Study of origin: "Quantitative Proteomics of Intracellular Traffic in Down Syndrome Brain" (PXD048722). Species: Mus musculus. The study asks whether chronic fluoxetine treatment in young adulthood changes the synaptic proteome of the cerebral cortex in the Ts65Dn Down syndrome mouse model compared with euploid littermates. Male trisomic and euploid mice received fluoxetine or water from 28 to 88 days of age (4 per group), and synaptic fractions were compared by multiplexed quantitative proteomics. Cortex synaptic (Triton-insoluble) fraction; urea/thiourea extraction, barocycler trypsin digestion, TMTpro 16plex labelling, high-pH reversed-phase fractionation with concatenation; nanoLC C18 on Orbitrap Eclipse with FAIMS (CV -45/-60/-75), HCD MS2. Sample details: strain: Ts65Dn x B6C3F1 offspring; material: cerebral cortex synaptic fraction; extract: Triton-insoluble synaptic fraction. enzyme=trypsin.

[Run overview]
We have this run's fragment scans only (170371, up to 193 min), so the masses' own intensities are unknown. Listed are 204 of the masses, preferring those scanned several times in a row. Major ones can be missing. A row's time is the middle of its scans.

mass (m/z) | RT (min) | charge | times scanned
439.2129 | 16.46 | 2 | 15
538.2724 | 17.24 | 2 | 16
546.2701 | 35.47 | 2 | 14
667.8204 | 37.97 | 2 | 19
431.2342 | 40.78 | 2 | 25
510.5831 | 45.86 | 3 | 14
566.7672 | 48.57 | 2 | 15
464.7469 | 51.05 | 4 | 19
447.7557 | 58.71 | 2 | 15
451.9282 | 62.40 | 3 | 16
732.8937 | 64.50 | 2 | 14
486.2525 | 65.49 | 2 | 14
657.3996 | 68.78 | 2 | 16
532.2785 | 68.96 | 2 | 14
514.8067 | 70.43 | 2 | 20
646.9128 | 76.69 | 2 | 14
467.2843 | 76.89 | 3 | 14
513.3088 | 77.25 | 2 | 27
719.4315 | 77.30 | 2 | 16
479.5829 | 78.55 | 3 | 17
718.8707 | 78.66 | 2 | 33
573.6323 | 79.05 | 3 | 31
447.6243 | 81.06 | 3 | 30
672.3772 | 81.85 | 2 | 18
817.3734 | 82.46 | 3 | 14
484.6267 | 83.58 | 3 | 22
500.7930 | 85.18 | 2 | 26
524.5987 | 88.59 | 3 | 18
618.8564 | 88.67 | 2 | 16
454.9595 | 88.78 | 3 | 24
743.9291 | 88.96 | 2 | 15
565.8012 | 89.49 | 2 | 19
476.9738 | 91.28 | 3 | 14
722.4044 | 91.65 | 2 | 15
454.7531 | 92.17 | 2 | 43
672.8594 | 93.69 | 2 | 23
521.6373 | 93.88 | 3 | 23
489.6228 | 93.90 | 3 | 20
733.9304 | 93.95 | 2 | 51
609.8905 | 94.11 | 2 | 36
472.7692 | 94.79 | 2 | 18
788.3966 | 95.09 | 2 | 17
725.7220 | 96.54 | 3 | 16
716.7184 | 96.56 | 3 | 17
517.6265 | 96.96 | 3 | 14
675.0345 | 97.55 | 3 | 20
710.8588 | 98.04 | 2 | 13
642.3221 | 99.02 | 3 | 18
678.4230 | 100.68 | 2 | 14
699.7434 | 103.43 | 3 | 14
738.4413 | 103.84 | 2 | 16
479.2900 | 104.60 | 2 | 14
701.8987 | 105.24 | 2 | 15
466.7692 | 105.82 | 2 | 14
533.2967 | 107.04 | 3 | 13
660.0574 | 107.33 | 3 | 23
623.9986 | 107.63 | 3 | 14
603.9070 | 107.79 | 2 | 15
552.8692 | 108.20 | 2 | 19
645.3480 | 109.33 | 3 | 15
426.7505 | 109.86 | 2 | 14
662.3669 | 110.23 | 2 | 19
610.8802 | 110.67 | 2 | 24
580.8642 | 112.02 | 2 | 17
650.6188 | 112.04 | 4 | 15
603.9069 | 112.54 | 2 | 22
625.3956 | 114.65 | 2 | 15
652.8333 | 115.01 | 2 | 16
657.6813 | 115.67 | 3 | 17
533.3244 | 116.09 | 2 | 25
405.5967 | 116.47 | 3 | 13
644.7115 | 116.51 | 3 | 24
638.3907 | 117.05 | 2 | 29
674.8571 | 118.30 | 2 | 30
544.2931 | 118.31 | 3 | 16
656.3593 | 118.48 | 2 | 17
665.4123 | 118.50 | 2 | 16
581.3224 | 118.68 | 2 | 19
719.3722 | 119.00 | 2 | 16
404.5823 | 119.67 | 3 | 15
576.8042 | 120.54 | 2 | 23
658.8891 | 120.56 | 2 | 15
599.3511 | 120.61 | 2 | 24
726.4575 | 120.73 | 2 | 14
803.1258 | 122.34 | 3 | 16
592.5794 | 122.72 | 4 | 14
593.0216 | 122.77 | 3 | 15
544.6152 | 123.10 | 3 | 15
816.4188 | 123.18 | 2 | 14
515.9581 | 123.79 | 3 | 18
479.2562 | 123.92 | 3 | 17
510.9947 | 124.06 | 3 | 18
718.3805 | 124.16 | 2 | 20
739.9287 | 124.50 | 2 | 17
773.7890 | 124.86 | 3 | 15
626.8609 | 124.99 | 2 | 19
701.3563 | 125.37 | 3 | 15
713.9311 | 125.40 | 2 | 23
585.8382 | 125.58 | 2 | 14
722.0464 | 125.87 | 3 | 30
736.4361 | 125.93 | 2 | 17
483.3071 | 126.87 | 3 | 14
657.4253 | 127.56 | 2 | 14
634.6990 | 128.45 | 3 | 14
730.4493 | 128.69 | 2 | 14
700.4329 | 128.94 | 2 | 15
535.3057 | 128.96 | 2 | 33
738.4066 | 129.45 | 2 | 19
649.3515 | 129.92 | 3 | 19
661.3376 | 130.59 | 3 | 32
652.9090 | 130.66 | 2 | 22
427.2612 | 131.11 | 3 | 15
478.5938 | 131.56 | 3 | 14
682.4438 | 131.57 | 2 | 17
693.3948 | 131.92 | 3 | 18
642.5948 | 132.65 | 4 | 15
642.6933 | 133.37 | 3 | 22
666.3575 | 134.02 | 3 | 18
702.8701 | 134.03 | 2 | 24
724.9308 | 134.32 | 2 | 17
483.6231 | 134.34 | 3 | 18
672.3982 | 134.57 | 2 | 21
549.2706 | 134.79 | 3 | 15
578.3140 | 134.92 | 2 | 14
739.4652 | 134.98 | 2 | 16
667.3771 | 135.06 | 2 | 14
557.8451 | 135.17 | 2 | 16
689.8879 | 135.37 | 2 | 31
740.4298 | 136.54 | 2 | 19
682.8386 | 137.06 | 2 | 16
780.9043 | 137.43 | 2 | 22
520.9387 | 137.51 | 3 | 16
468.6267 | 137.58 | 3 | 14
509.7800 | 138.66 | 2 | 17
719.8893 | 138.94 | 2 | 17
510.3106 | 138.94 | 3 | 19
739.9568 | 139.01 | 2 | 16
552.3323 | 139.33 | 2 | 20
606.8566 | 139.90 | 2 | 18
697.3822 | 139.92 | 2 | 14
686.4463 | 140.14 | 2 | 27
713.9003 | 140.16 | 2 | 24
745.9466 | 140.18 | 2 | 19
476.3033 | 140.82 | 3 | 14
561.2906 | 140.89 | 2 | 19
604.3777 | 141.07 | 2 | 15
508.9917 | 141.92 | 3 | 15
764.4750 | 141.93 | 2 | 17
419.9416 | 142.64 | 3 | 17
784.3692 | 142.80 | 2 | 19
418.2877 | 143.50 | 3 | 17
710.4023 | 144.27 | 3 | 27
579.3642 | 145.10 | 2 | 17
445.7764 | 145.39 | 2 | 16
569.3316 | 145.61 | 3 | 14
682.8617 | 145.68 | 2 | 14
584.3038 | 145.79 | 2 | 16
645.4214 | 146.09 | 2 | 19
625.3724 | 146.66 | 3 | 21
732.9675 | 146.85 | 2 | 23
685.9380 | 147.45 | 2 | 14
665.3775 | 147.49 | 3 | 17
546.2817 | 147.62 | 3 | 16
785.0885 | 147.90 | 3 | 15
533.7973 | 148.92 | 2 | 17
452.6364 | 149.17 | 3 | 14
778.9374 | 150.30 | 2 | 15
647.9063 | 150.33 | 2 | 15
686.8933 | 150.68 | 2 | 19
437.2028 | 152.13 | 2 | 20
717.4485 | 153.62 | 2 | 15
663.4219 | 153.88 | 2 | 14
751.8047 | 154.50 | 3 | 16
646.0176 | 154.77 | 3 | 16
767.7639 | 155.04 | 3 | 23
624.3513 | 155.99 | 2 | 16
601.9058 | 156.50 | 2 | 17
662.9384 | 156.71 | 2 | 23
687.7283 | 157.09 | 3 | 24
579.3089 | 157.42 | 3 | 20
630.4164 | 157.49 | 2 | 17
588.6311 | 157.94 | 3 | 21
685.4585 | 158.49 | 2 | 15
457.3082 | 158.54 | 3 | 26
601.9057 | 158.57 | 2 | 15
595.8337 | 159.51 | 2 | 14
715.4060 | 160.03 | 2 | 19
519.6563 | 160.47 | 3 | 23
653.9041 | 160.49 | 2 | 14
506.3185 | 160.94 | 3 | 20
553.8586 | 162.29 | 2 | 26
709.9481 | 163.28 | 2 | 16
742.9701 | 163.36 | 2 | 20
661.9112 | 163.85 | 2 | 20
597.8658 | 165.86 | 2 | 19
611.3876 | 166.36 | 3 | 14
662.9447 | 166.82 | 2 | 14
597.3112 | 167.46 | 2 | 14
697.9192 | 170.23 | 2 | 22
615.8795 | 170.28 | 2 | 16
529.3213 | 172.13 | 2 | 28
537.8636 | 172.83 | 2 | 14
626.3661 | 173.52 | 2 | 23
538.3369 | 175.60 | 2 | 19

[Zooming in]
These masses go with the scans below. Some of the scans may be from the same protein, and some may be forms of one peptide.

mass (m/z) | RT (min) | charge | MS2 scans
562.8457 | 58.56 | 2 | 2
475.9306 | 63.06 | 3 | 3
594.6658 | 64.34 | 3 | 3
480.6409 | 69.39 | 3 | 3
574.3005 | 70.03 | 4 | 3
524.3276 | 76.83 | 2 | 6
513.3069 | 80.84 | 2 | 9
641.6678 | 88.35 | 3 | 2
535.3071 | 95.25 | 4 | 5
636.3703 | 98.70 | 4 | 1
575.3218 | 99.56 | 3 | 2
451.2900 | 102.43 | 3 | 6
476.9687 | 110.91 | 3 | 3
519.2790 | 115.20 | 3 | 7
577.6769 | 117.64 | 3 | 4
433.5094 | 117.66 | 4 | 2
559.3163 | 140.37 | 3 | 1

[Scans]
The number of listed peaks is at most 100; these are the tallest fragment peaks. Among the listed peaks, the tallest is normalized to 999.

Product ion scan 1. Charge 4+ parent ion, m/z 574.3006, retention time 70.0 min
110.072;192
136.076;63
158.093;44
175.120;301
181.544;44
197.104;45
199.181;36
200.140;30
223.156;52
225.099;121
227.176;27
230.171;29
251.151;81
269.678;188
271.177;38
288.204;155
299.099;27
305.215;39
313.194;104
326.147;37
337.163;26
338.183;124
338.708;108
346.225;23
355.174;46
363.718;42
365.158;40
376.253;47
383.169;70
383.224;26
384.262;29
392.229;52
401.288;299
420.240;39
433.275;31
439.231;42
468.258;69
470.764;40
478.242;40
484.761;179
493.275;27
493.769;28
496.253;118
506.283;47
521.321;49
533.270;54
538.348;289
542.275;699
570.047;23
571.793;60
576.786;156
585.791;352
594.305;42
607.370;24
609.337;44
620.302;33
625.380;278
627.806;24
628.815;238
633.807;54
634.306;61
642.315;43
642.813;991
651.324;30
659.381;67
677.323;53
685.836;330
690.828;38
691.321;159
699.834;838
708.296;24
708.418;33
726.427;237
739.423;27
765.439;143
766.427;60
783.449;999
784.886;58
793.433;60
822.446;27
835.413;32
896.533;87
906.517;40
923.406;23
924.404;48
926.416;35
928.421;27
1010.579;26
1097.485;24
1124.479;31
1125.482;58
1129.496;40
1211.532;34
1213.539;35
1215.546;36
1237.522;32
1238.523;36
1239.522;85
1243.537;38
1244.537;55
Fragment ions: 110.07 immonium H | 136.08 immonium Y | 158.09 y1-NH3 | 175.12 y1 | 197.10 SH-CO internal | 199.18 LL-CO internal | 223.16 HL-CO internal | 225.10 SH internal | 227.18 LL internal | 251.15 HL internal | 269.68 y4++ | 271.18 y2-NH3 | 288.20 y2 | 305.22 whole tag | 313.19 y5++ | 326.15 TSH internal | 338.18 SHL internal | 338.71 b4++ | 363.72 y6++ | 376.25 b1 | 383.17 GTSH internal | 383.22 y7-H2O++ | 384.26 y3-NH3 | 392.23 y7++ | 401.29 y3 | 420.24 b5++ | 433.28 b2 | 439.23 TSHL internal | 484.76 b6++ | 521.32 y4-NH3 | 533.27 b7-H2O++ | 538.35 y4 | 542.28 b7++ | 570.05 precursor-NH3++++ | 576.79 b8-H2O++ | 585.79 b8++ | 607.37 y5-H2O | 625.38 y5 | 633.81 b9-H2O++ | 634.31 b9-NH3++ | 642.81 b9++ | 659.38 b4-NH3 | 690.83 b10-H2O++ | 691.32 b10-NH3++ | 699.83 b10++ | 708.42 y6-H2O | 726.43 y6 | 765.44 y7-H2O | 766.43 y7-NH3 | 783.45 y7 | 784.89 b12++ | 822.45 b5-NH3 | 835.41 b13++ | 896.53 y8 | 1010.58 y9
Candidates:
* [TMTpro]-AGSRYEDSNNLGTSHLLR (firm)

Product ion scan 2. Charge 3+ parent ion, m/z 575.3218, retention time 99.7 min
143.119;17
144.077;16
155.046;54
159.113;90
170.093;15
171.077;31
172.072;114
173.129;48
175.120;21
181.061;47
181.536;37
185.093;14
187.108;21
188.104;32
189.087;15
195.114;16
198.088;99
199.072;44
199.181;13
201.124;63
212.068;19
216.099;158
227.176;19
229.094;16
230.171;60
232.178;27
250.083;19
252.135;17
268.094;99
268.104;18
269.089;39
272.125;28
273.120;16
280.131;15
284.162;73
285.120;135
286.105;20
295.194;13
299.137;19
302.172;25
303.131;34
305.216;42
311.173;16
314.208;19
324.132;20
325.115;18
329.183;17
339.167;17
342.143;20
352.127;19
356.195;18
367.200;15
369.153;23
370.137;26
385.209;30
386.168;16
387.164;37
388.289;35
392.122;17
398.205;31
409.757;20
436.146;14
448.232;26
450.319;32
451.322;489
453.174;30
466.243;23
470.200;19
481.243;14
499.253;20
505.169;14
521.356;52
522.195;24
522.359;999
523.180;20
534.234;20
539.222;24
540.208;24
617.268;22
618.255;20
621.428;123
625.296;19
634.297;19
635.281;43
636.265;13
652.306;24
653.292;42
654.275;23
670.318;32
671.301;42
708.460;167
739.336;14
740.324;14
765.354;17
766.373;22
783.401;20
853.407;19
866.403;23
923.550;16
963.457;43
Fragment ions: 144.08 a2 | 155.05 b2-NH3 | 159.11 SV-CO internal | 171.08 TS-H2O internal | 172.07 b2 | 173.13 SL-CO internal | 187.11 SV internal | 188.10 NT-CO internal | 189.09 TS internal | 198.09 NT-H2O internal | 199.18 LL-CO internal | 201.12 SL internal | 216.10 NT internal | 227.18 LL internal | 229.09 NN internal | 268.10 b3-H2O | 269.09 b3-NH3 | 284.16 TSL-H2O internal | 285.12 SQS-H2O internal | 302.17 TSL internal | 303.13 SQS internal | 305.22 whole tag | 311.17 LSQ-H2O internal | 314.21 SLL internal | 329.18 LSQ internal | 369.15 b4-H2O | 370.14 b4-NH3 | 387.16 b4 | 409.76 y5-H2O++ | 451.32 y1 | 470.20 b5-H2O | 522.36 y2 | 621.43 y3 | 670.32 b7-H2O | 671.30 b7-NH3 | 708.46 y4 | 783.40 b8-H2O | 923.55 y6
Candidates:
* GNNTTSLLSQSVAK[TMTpro] (firm)

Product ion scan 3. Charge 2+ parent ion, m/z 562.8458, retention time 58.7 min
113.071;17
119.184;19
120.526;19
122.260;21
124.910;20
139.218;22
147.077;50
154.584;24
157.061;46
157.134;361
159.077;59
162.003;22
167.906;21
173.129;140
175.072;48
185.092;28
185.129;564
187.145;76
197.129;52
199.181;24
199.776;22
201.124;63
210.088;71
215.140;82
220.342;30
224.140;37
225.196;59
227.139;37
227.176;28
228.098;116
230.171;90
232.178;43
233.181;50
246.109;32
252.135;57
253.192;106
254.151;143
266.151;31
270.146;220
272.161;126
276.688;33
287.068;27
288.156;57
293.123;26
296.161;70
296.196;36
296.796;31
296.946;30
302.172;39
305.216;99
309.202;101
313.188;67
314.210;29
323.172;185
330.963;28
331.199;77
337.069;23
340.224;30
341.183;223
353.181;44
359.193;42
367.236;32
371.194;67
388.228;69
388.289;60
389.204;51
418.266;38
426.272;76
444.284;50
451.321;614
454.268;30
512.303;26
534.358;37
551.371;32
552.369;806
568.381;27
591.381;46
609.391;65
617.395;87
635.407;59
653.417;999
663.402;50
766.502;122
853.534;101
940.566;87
Fragment ions: 147.08 SS-CO internal | 157.06 SS-H2O internal | 157.13 a2 | 159.08 AS internal | 173.13 SL-CO internal | 175.07 SS internal | 185.13 b2 | 187.15 LT-CO internal | 197.13 LT-H2O internal | 201.12 SL internal | 215.14 LT internal | 228.10 ASS-H2O internal | 246.11 ASS internal | 254.15 b3-H2O | 270.15 SSL-H2O internal | 272.16 b3 | 288.16 SSL internal | 302.17 SLT internal | 305.22 whole tag | 331.20 a4 | 341.18 b4-H2O | 359.19 b4 | 389.20 SSLT internal | 418.27 y5-H2O++ | 451.32 y1 | 454.27 b5-H2O | 534.36 y2-H2O | 552.37 y2 | 635.41 y3-H2O | 653.42 y3 | 766.50 y4 | 853.53 y5 | 940.57 y6
Candidates:
* LASSLTTK[TMTpro] (firm)

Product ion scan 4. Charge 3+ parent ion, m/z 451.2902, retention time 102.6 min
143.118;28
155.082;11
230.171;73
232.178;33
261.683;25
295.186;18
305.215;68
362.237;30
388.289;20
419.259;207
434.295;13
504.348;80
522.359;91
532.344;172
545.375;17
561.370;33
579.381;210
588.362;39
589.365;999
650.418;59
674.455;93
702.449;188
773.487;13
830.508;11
Fragment ions: 261.68 y2++ | 305.22 whole tag | 362.24 b1 | 419.26 b2 | 434.30 y1-NH3 | 504.35 a3 | 522.36 y2 | 532.34 b3 | 561.37 y3-H2O | 579.38 y3 | 589.37 b4 | 650.42 y4 | 674.46 a5 | 702.45 b5 | 773.49 b6 | 830.51 b7
Candidates:
* [TMTpro]-GGLGLAGAK[TMTpro] (firm)

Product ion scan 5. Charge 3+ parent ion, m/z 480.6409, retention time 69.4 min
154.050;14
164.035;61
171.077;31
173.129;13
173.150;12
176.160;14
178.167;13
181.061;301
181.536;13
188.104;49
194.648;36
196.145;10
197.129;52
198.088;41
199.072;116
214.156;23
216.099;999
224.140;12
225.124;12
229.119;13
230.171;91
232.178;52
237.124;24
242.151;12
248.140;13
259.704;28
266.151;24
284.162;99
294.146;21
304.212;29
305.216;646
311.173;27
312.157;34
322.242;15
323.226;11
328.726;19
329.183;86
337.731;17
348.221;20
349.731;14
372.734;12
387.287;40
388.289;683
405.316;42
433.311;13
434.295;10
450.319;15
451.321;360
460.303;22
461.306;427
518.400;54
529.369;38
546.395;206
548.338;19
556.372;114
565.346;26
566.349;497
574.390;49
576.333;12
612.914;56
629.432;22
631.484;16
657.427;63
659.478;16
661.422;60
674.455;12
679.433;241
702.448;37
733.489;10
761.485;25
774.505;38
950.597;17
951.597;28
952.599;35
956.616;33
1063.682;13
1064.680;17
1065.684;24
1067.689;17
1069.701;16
Fragment ions: 188.10 a2 | 198.09 b2-H2O | 199.07 b2-NH3 | 214.16 QL-CO internal | 216.10 b2 | 229.12 ID internal | 242.15 QL internal | 305.22 whole tag | 311.17 b3-H2O | 312.16 b3-NH3 | 329.18 b3 | 372.73 b4-NH3++ | 433.31 y1-H2O | 434.30 y1-NH3 | 451.32 y1 | 518.40 LK[TMTpro]-CO internal | 546.40 LK[TMTpro] internal | 548.34 y2-H2O | 556.37 y4++ | 566.35 y2 | 612.91 y5++ | 659.48 LK[TMTpro]I internal | 661.42 y3-H2O | 674.46 QLK[TMTpro] internal | 679.43 y3 | 733.49 a4 | 761.49 b4 | 774.51 LK[TMTpro]ID internal
Candidates:
* SQLK[TMTpro]IDK[TMTpro] (firm)

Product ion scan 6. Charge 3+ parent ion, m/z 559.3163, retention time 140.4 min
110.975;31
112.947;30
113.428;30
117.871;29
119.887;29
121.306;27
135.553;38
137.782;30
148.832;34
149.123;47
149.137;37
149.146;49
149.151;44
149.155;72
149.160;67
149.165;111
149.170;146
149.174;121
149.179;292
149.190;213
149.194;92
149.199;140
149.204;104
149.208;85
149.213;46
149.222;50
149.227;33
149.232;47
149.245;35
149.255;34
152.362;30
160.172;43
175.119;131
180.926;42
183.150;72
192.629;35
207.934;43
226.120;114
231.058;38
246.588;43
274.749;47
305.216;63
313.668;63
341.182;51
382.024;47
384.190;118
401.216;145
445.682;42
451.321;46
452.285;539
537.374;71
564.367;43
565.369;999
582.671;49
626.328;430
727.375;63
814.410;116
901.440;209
Fragment ions: 175.12 y1 | 226.12 PQ internal | 305.22 whole tag | 313.67 y5++ | 384.19 y3-NH3 | 401.22 y3 | 452.29 b1 | 537.37 a2 | 565.37 b2 | 626.33 y5 | 727.38 y6 | 814.41 y7 | 901.44 y8
Candidates:
* [TMTpro]-FLPISSTPQPER (firm)

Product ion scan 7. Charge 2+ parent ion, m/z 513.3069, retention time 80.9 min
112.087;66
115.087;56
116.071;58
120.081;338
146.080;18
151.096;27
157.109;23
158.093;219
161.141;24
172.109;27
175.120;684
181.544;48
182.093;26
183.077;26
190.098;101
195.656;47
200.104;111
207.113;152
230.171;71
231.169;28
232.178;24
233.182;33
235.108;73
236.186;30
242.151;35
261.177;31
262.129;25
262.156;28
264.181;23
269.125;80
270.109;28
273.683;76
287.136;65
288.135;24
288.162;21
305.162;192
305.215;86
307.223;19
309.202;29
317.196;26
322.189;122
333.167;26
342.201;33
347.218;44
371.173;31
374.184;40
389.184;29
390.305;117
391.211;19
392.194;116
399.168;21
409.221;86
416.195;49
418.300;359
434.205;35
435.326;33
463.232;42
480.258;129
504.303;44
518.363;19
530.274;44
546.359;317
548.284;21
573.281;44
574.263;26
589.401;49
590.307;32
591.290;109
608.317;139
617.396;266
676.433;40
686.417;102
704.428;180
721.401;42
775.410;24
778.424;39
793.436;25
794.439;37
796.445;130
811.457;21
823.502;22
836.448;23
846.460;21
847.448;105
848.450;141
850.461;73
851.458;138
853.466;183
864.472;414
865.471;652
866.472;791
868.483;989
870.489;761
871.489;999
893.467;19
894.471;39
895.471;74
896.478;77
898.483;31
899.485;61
Fragment ions: 112.09 immonium R-NH3 | 120.08 immonium F | 157.11 y1-H2O | 158.09 y1-NH3 | 175.12 y1 | 242.15 GLA internal | 305.16 y2-NH3 | 305.22 whole tag | 322.19 y2 | 391.21 y3-H2O | 392.19 y3-NH3 | 409.22 y3 | 463.23 y4-NH3 | 480.26 y4 | 504.30 precursor-H2O++ | 518.36 a3 | 546.36 b3 | 589.40 a4 | 617.40 b4 | 676.43 a5 | 686.42 b5-H2O | 704.43 b5
Candidates:
* [TMTpro]-AGLASFR (fair)

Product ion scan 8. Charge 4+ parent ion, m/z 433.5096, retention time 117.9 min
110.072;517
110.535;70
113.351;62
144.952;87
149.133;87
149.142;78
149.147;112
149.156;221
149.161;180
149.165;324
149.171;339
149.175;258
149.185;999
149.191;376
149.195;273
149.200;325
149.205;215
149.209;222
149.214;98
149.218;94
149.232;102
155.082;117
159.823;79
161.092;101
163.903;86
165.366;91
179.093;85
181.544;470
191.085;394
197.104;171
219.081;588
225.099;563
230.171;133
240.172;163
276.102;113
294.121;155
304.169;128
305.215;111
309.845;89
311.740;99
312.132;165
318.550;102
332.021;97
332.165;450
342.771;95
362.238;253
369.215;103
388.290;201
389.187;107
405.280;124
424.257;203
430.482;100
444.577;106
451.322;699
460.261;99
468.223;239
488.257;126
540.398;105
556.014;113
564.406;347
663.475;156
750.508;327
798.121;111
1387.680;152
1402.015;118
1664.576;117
Fragment ions: 110.07 immonium H | 155.08 b2-CH4SO | 191.09 a2 | 219.08 b2 | 294.12 SHS-H2O internal | 304.17 a3 | 305.22 whole tag | 312.13 SHS internal | 332.17 b3 | 424.26 b5-CH4SO | 451.32 y1 | 460.26 a5 | 488.26 b5 | 564.41 y2 | 663.48 y3 | 750.51 y4
Candidates:
* M[Oxidation]ALVGLGVSHSVLK[TMTpro] (firm)

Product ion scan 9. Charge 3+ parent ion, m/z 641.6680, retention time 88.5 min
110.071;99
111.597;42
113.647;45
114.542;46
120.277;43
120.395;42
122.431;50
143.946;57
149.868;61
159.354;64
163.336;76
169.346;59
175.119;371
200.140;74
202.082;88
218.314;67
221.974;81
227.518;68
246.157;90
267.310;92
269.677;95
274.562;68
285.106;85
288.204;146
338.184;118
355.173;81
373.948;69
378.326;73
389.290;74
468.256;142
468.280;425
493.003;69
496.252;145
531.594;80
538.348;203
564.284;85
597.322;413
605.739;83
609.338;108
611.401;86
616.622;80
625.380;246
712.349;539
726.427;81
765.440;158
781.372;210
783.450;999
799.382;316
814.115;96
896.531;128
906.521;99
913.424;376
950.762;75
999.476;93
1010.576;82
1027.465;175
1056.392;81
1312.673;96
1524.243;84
Against scan 1, the neutral mass is about 371.19 Da lighter. Shared peaks include scan 1's y2, y4, y4++, y5, y6, y7, y8 and y9.
Fragment ions: 110.07 immonium H | 175.12 y1 | 202.08 SN internal | 269.68 y4++ | 288.20 y2 | 338.18 SHL internal | 468.28 b1 | 538.35 y4 | 597.32 b2 | 625.38 y5 | 712.35 b3 | 726.43 y6 | 765.44 y7-H2O | 781.37 b4-H2O | 783.45 y7 | 799.38 b4 | 896.53 y8 | 913.42 b5 | 999.48 a6 | 1010.58 y9 | 1027.47 b6
Candidates:
* [TMTpro]-YEDSNNLGTSHLLR (firm)

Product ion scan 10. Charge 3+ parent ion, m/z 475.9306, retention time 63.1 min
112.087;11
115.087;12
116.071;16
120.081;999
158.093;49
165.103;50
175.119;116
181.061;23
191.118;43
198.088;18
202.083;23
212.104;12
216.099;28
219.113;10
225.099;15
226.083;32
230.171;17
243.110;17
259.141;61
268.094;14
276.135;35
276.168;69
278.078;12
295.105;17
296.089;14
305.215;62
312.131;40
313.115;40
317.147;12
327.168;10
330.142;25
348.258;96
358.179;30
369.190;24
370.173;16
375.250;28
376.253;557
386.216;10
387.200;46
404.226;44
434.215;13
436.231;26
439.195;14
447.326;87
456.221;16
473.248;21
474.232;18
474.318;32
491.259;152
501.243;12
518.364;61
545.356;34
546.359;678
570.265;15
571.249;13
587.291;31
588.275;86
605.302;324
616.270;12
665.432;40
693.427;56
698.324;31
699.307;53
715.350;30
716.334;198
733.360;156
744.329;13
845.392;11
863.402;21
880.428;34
Fragment ions: 112.09 immonium R-NH3 | 120.08 immonium F | 158.09 y1-NH3 | 175.12 y1 | 191.12 AF-CO internal | 198.09 SQ-H2O internal | 202.08 NS internal | 216.10 SQ internal | 219.11 AF internal | 243.11 QN internal | 259.14 y2-NH3 | 276.14 FQ internal | 276.17 y2 | 305.22 whole tag | 312.13 QNS-H2O internal | 317.15 SQT internal | 330.14 QNS internal | 348.26 a1 | 358.18 y6-H2O++ | 376.25 b1 | 386.22 y3-H2O | 387.20 y3-NH3 | 404.23 y3 | 447.33 a2 | 473.25 y4-H2O | 474.23 y4-NH3 | 491.26 y4 | 518.36 a3 | 546.36 b3 | 587.29 y5-H2O | 588.28 y5-NH3 | 605.30 y5 | 665.43 a4 | 693.43 b4 | 715.35 y6-H2O | 716.33 y6-NH3 | 733.36 y6 | 863.40 y7-NH3 | 880.43 y7
Candidates:
* [TMTpro]-AVAFQNSQTR (firm)

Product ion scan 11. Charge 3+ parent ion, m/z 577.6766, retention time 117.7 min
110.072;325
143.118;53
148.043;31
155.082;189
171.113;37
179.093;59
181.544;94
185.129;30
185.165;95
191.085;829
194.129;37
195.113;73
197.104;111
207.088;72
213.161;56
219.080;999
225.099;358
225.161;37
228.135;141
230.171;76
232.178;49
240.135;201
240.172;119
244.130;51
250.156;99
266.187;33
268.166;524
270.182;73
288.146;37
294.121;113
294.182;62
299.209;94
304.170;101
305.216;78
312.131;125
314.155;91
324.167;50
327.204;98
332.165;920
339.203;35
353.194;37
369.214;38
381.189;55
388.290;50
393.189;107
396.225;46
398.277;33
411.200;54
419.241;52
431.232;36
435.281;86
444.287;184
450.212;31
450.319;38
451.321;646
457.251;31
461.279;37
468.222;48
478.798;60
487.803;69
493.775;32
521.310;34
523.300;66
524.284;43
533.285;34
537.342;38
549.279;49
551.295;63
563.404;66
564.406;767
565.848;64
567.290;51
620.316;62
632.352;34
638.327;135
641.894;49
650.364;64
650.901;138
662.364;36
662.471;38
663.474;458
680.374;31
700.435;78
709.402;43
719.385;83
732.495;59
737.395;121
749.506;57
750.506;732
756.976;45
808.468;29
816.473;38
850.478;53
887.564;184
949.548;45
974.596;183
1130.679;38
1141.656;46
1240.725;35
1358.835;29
The same neutral mass as scan 8, at another charge and at about the same time. Recurring here: scan 8's b2, b3, y1, y2, y3 and y4.
Fragment ions: 110.07 immonium H | 143.12 GL-CO internal | 155.08 b2-CH4SO | 171.11 GL internal | 185.13 AL internal | 185.17 LV-CO internal | 191.09 a2 | 197.10 SH-CO internal | 207.09 SH-H2O internal | 213.16 LV internal | 219.08 b2 | 225.10 SH internal | 228.14 GLG internal | 244.13 GVS internal | 268.17 b3-CH4SO | 270.18 LVG internal | 294.12 SHS-H2O internal | 304.17 a3 | 305.22 whole tag | 312.13 SHS internal | 314.16 b3-H2O | 324.17 VSH internal | 327.20 VGLG internal | 332.17 b3 | 381.19 GVSH internal | 411.20 VSHS internal | 431.23 b4 | 435.28 y5-H2O++ | 444.29 y5++ | 451.32 y1 | 478.80 y6-H2O++ | 487.80 y6++ | 537.34 y7++ | 564.41 y2 | 565.85 y8++ | 641.89 y10-H2O++ | 650.90 y10++ | 663.47 y3 | 700.44 y11++ | 732.50 y4-H2O | 750.51 y4 | 756.98 y12++ | 887.56 y5 | 974.60 y6 | 1130.68 y8
Candidates:
* M[Oxidation]ALVGLGVSHSVLK[TMTpro] (firm)

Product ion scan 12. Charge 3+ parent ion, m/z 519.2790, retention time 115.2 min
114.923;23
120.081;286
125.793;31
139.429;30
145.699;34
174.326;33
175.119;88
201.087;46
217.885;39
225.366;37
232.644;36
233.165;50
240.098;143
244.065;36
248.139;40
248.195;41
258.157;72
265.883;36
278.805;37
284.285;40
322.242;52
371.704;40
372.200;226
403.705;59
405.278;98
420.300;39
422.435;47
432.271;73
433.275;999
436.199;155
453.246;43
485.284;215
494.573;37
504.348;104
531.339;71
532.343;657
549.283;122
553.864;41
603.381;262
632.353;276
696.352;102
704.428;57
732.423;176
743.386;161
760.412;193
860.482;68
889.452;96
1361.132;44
Fragment ions: 120.08 immonium F | 175.12 y1 | 201.09 AE internal | 258.16 y2-CH4SO | 372.20 y3-CH4SO | 405.28 a1 | 433.28 b1 | 436.20 y3 | 485.28 y4-CH4SO | 504.35 a2 | 532.34 b2 | 549.28 y4 | 603.38 b3 | 632.35 y5-CH4SO | 696.35 y5 | 704.43 a4 | 732.42 b4 | 760.41 y6-CH4SO | 860.48 b5 | 889.45 y7-CH4SO
Candidates:
* [TMTpro]-QVAEQFLNM[Oxidation]R (firm)

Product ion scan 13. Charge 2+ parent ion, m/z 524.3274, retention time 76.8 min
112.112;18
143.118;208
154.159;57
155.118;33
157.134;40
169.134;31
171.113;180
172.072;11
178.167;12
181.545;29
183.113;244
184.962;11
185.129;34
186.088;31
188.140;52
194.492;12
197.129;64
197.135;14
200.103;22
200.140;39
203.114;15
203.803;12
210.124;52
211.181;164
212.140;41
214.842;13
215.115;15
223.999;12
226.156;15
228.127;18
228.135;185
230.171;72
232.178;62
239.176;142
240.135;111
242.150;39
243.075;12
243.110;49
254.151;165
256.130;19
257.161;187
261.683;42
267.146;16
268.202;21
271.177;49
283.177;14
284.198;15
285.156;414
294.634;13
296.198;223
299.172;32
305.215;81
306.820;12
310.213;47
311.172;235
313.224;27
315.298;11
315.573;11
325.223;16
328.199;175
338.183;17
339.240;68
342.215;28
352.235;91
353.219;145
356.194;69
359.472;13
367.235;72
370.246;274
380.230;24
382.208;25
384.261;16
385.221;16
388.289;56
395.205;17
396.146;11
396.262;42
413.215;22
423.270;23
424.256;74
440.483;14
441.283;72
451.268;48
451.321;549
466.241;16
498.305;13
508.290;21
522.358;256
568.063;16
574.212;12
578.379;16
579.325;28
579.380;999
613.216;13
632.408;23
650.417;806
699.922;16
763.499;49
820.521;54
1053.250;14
Against scan 4, the neutral mass is about 304.21 Da lighter. The peaks in common include scan 4's y2, y3 and y4. Shifted by that mass: scan 4's b3 to 228.14, b4 to 285.16.
Fragment ions: 143.12 GL-CO internal | 157.13 LA-CO internal | 171.11 GL internal | 185.13 LA internal | 200.10 AGA internal | 200.14 a3 | 210.12 b3-H2O | 228.14 b3 | 242.15 GLA internal | 257.16 a4 | 267.15 b4-H2O | 284.20 LGL internal | 285.16 b4 | 299.17 GLAG internal | 305.22 whole tag | 380.23 b5-H2O | 451.27 b6-H2O | 451.32 y1 | 508.29 b7-H2O | 522.36 y2 | 579.33 b8-H2O | 579.38 y3 | 632.41 y4-H2O | 650.42 y4 | 763.50 y5 | 820.52 y6
Candidates:
* GGLGLAGAK[TMTpro] (firm)

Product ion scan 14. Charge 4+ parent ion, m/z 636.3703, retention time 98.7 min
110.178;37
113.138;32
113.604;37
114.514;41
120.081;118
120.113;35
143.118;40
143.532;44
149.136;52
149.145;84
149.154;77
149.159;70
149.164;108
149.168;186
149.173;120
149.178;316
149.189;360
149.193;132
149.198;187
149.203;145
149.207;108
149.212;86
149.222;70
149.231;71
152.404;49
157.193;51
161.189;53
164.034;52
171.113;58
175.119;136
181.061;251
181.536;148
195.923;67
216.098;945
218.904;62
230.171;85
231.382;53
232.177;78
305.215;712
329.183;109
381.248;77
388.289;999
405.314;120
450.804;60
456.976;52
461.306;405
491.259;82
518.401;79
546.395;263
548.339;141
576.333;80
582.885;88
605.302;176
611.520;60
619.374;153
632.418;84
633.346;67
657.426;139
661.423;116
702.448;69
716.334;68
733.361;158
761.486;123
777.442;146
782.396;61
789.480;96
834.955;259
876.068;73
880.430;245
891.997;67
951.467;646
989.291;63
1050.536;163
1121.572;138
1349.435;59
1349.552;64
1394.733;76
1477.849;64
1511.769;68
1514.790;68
Compared with scan 5, this peptide measures about 1102.55 Da heavier. Recurring here: that scan's b2, b3 and b4.
Fragment ions: 120.08 immonium F | 175.12 y1 | 216.10 b2 | 305.22 whole tag | 329.18 b3 | 381.25 b4++ | 491.26 y4 | 605.30 y5 | 619.37 DK[TMTpro]A internal | 661.42 K[TMTpro]ID internal | 702.45 b7-H2O++ | 716.33 y6-NH3 | 733.36 y6 | 761.49 b4 | 777.44 y11++ | 834.96 y12++ | 880.43 y7 | 951.47 y8 | 1050.54 y9 | 1121.57 y10
Candidates:
* SQLK[TMTpro]IDK[TMTpro]AVAFQNSQTR (firm)

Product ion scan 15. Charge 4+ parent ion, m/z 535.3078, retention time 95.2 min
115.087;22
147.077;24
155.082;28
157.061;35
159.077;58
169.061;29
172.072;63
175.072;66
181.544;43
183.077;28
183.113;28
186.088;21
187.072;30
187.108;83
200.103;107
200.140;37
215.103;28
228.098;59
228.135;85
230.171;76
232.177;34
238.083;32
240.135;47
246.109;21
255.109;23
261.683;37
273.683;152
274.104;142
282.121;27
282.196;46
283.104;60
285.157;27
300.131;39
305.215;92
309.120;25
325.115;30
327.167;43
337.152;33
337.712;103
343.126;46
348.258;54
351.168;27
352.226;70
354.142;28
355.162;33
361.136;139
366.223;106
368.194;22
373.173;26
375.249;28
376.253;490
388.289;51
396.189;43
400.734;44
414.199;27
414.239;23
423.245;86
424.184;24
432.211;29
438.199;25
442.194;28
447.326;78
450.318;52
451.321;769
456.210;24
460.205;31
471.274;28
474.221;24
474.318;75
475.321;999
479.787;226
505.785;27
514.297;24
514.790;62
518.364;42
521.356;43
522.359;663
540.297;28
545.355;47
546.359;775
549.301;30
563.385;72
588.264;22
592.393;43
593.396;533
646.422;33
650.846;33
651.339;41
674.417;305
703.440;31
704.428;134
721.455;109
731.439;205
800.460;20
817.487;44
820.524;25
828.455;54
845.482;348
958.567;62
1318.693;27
Fragment ions: 147.08 SS-CO internal | 157.06 SS-H2O internal | 159.08 SA internal | 172.07 GN internal | 175.07 SS internal | 186.09 QG internal | 187.07 AD internal | 187.11 DV-CO internal | 200.10 AQ internal | 200.14 NL-CO internal | 215.10 DV internal | 228.10 SSA-H2O internal | 228.14 NL internal | 246.11 SSA internal | 261.68 y2++ | 274.10 SAD internal | 285.16 GNL internal | 300.13 QGN internal | 305.22 whole tag | 348.26 a1 | 361.14 SSAD internal | 373.17 SADV internal | 376.25 b1 | 414.20 ADVQ internal | 447.33 a2 | 451.32 y1 | 475.32 b2 | 518.36 a3 | 522.36 y2 | 546.36 b3 | 593.40 y3 | 646.42 a4 | 674.42 b4 | 703.44 y4-H2O | 704.43 y4-NH3 | 721.46 y4 | 731.44 b5 | 817.49 a6 | 820.52 y5 | 828.46 b6-NH3 | 845.48 b6 | 958.57 b7 | 1318.69 b11
Candidates:
* [TMTpro]-AVAQGNLSSADVQAAK[TMTpro] (firm)

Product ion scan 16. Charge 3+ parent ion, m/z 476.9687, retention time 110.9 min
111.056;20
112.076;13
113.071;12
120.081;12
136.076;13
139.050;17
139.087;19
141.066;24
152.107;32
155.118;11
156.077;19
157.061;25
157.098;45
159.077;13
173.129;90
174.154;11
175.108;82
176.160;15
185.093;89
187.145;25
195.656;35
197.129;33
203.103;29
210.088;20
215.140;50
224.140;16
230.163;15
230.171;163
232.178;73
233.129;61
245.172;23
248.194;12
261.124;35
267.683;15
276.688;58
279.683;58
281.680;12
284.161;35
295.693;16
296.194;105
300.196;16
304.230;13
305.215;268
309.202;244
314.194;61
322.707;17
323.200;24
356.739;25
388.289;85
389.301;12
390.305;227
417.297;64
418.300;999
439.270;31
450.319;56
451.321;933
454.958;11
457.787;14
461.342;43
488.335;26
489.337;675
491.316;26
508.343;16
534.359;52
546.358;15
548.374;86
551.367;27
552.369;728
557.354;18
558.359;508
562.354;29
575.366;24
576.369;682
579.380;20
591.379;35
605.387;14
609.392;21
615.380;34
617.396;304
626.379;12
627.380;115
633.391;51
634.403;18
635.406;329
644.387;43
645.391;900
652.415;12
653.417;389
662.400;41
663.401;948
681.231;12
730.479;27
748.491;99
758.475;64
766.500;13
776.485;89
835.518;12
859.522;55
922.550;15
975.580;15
Against scan 3, the neutral mass is about 304.21 Da heavier. Shared peaks include that scan's y1, y2, y3 and y4. Shifted by that mass: scan 3's b2 to 489.34, b3 to 576.37, b4 to 663.40.
Fragment ions: 141.07 AS-H2O internal | 159.08 AS internal | 175.11 TT-CO internal | 185.09 TT-H2O internal | 187.15 LT-CO internal | 197.13 LT-H2O internal | 203.10 TT internal | 215.14 LT internal | 267.68 y2-H2O++ | 276.69 y2++ | 305.22 whole tag | 314.19 y6+++ | 390.31 a1 | 418.30 b1 | 451.32 y1 | 461.34 a2 | 489.34 b2 | 534.36 y2-H2O | 548.37 a3 | 552.37 y2 | 558.36 b3-H2O | 576.37 b3 | 635.41 y3-H2O | 645.39 b4-H2O | 653.42 y3 | 663.40 b4 | 748.49 y4-H2O | 758.48 b5-H2O | 766.50 y4 | 776.49 b5 | 835.52 y5-H2O | 859.52 b6-H2O | 922.55 y6-H2O
Candidates:
* [TMTpro]-LASSLTTK[TMTpro] (firm)

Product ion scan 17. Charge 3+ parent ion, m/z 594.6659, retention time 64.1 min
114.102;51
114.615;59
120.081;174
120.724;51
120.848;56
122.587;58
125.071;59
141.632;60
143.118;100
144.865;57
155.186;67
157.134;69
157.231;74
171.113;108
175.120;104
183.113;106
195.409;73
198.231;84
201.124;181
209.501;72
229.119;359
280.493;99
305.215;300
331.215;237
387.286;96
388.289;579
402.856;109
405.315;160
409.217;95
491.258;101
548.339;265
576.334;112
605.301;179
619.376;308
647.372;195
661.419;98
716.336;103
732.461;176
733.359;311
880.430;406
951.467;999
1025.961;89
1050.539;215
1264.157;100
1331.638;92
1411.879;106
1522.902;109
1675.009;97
Relative to scan 10, this peptide measures about 356.21 Da heavier. Shared peaks include scan 10's y1, y4, y5, y6 and y7. Moved by the same mass: scan 10's b1 to 732.46 (b4 here).
Fragment ions: 120.08 immonium F | 143.12 AV-CO internal | 171.11 AV internal | 175.12 y1 | 201.12 a2 | 229.12 b2 | 305.22 whole tag | 331.22 b3++ | 491.26 y4 | 548.34 DK[TMTpro] internal | 605.30 y5 | 619.38 DK[TMTpro]A internal | 661.42 b3 | 716.34 y6-NH3 | 732.46 b4 | 733.36 y6 | 880.43 y7 | 951.47 y8 | 1050.54 y9
Candidates:
* IDK[TMTpro]AVAFQNSQTR (firm)

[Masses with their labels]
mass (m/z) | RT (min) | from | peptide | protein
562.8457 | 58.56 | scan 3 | LASSLTTK[TMTpro] | Uqcrc2
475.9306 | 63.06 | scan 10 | [TMTpro]-AVAFQNSQTR | Uqcrc2
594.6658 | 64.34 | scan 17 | IDK[TMTpro]AVAFQNSQTR | Uqcrc2
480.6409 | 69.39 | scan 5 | SQLK[TMTpro]IDK[TMTpro] | Uqcrc2
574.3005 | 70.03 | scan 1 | [TMTpro]-AGSRYEDSNNLGTSHLLR | Uqcrc2
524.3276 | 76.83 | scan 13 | GGLGLAGAK[TMTpro] | Uqcrc2
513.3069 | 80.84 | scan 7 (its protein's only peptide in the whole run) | [TMTpro]-AGLASFR (uncertain) | Obscn, if the peptide is right (rests on one peptide)
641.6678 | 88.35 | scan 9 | [TMTpro]-YEDSNNLGTSHLLR | Uqcrc2
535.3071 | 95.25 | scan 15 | [TMTpro]-AVAQGNLSSADVQAAK[TMTpro] | Uqcrc2
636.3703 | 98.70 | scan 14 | SQLK[TMTpro]IDK[TMTpro]AVAFQNSQTR | Uqcrc2
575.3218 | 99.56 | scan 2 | GNNTTSLLSQSVAK[TMTpro] | Uqcrc2
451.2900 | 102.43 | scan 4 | [TMTpro]-GGLGLAGAK[TMTpro] | Uqcrc2
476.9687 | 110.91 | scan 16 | [TMTpro]-LASSLTTK[TMTpro] | Uqcrc2
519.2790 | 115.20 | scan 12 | [TMTpro]-QVAEQFLNM[Oxidation]R | Uqcrc2
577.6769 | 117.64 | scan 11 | M[Oxidation]ALVGLGVSHSVLK[TMTpro] | Uqcrc2
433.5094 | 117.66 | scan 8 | M[Oxidation]ALVGLGVSHSVLK[TMTpro] | Uqcrc2
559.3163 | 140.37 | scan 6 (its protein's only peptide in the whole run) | [TMTpro]-FLPISSTPQPER | Spire1 (rests on one peptide)

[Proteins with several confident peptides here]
- Scans 1, 2, 3, 4, 5, 8, 9, 10, 11, 12, 13, 14, 15, 16 and 17: 12 peptides of Cytochrome b-c1 complex subunit 2, mitochondrial (Uqcrc2, Q9DB77). These scans cover residues 67-92, 156-172, 218-250, 302-315 and 360-375 of its 453 residues.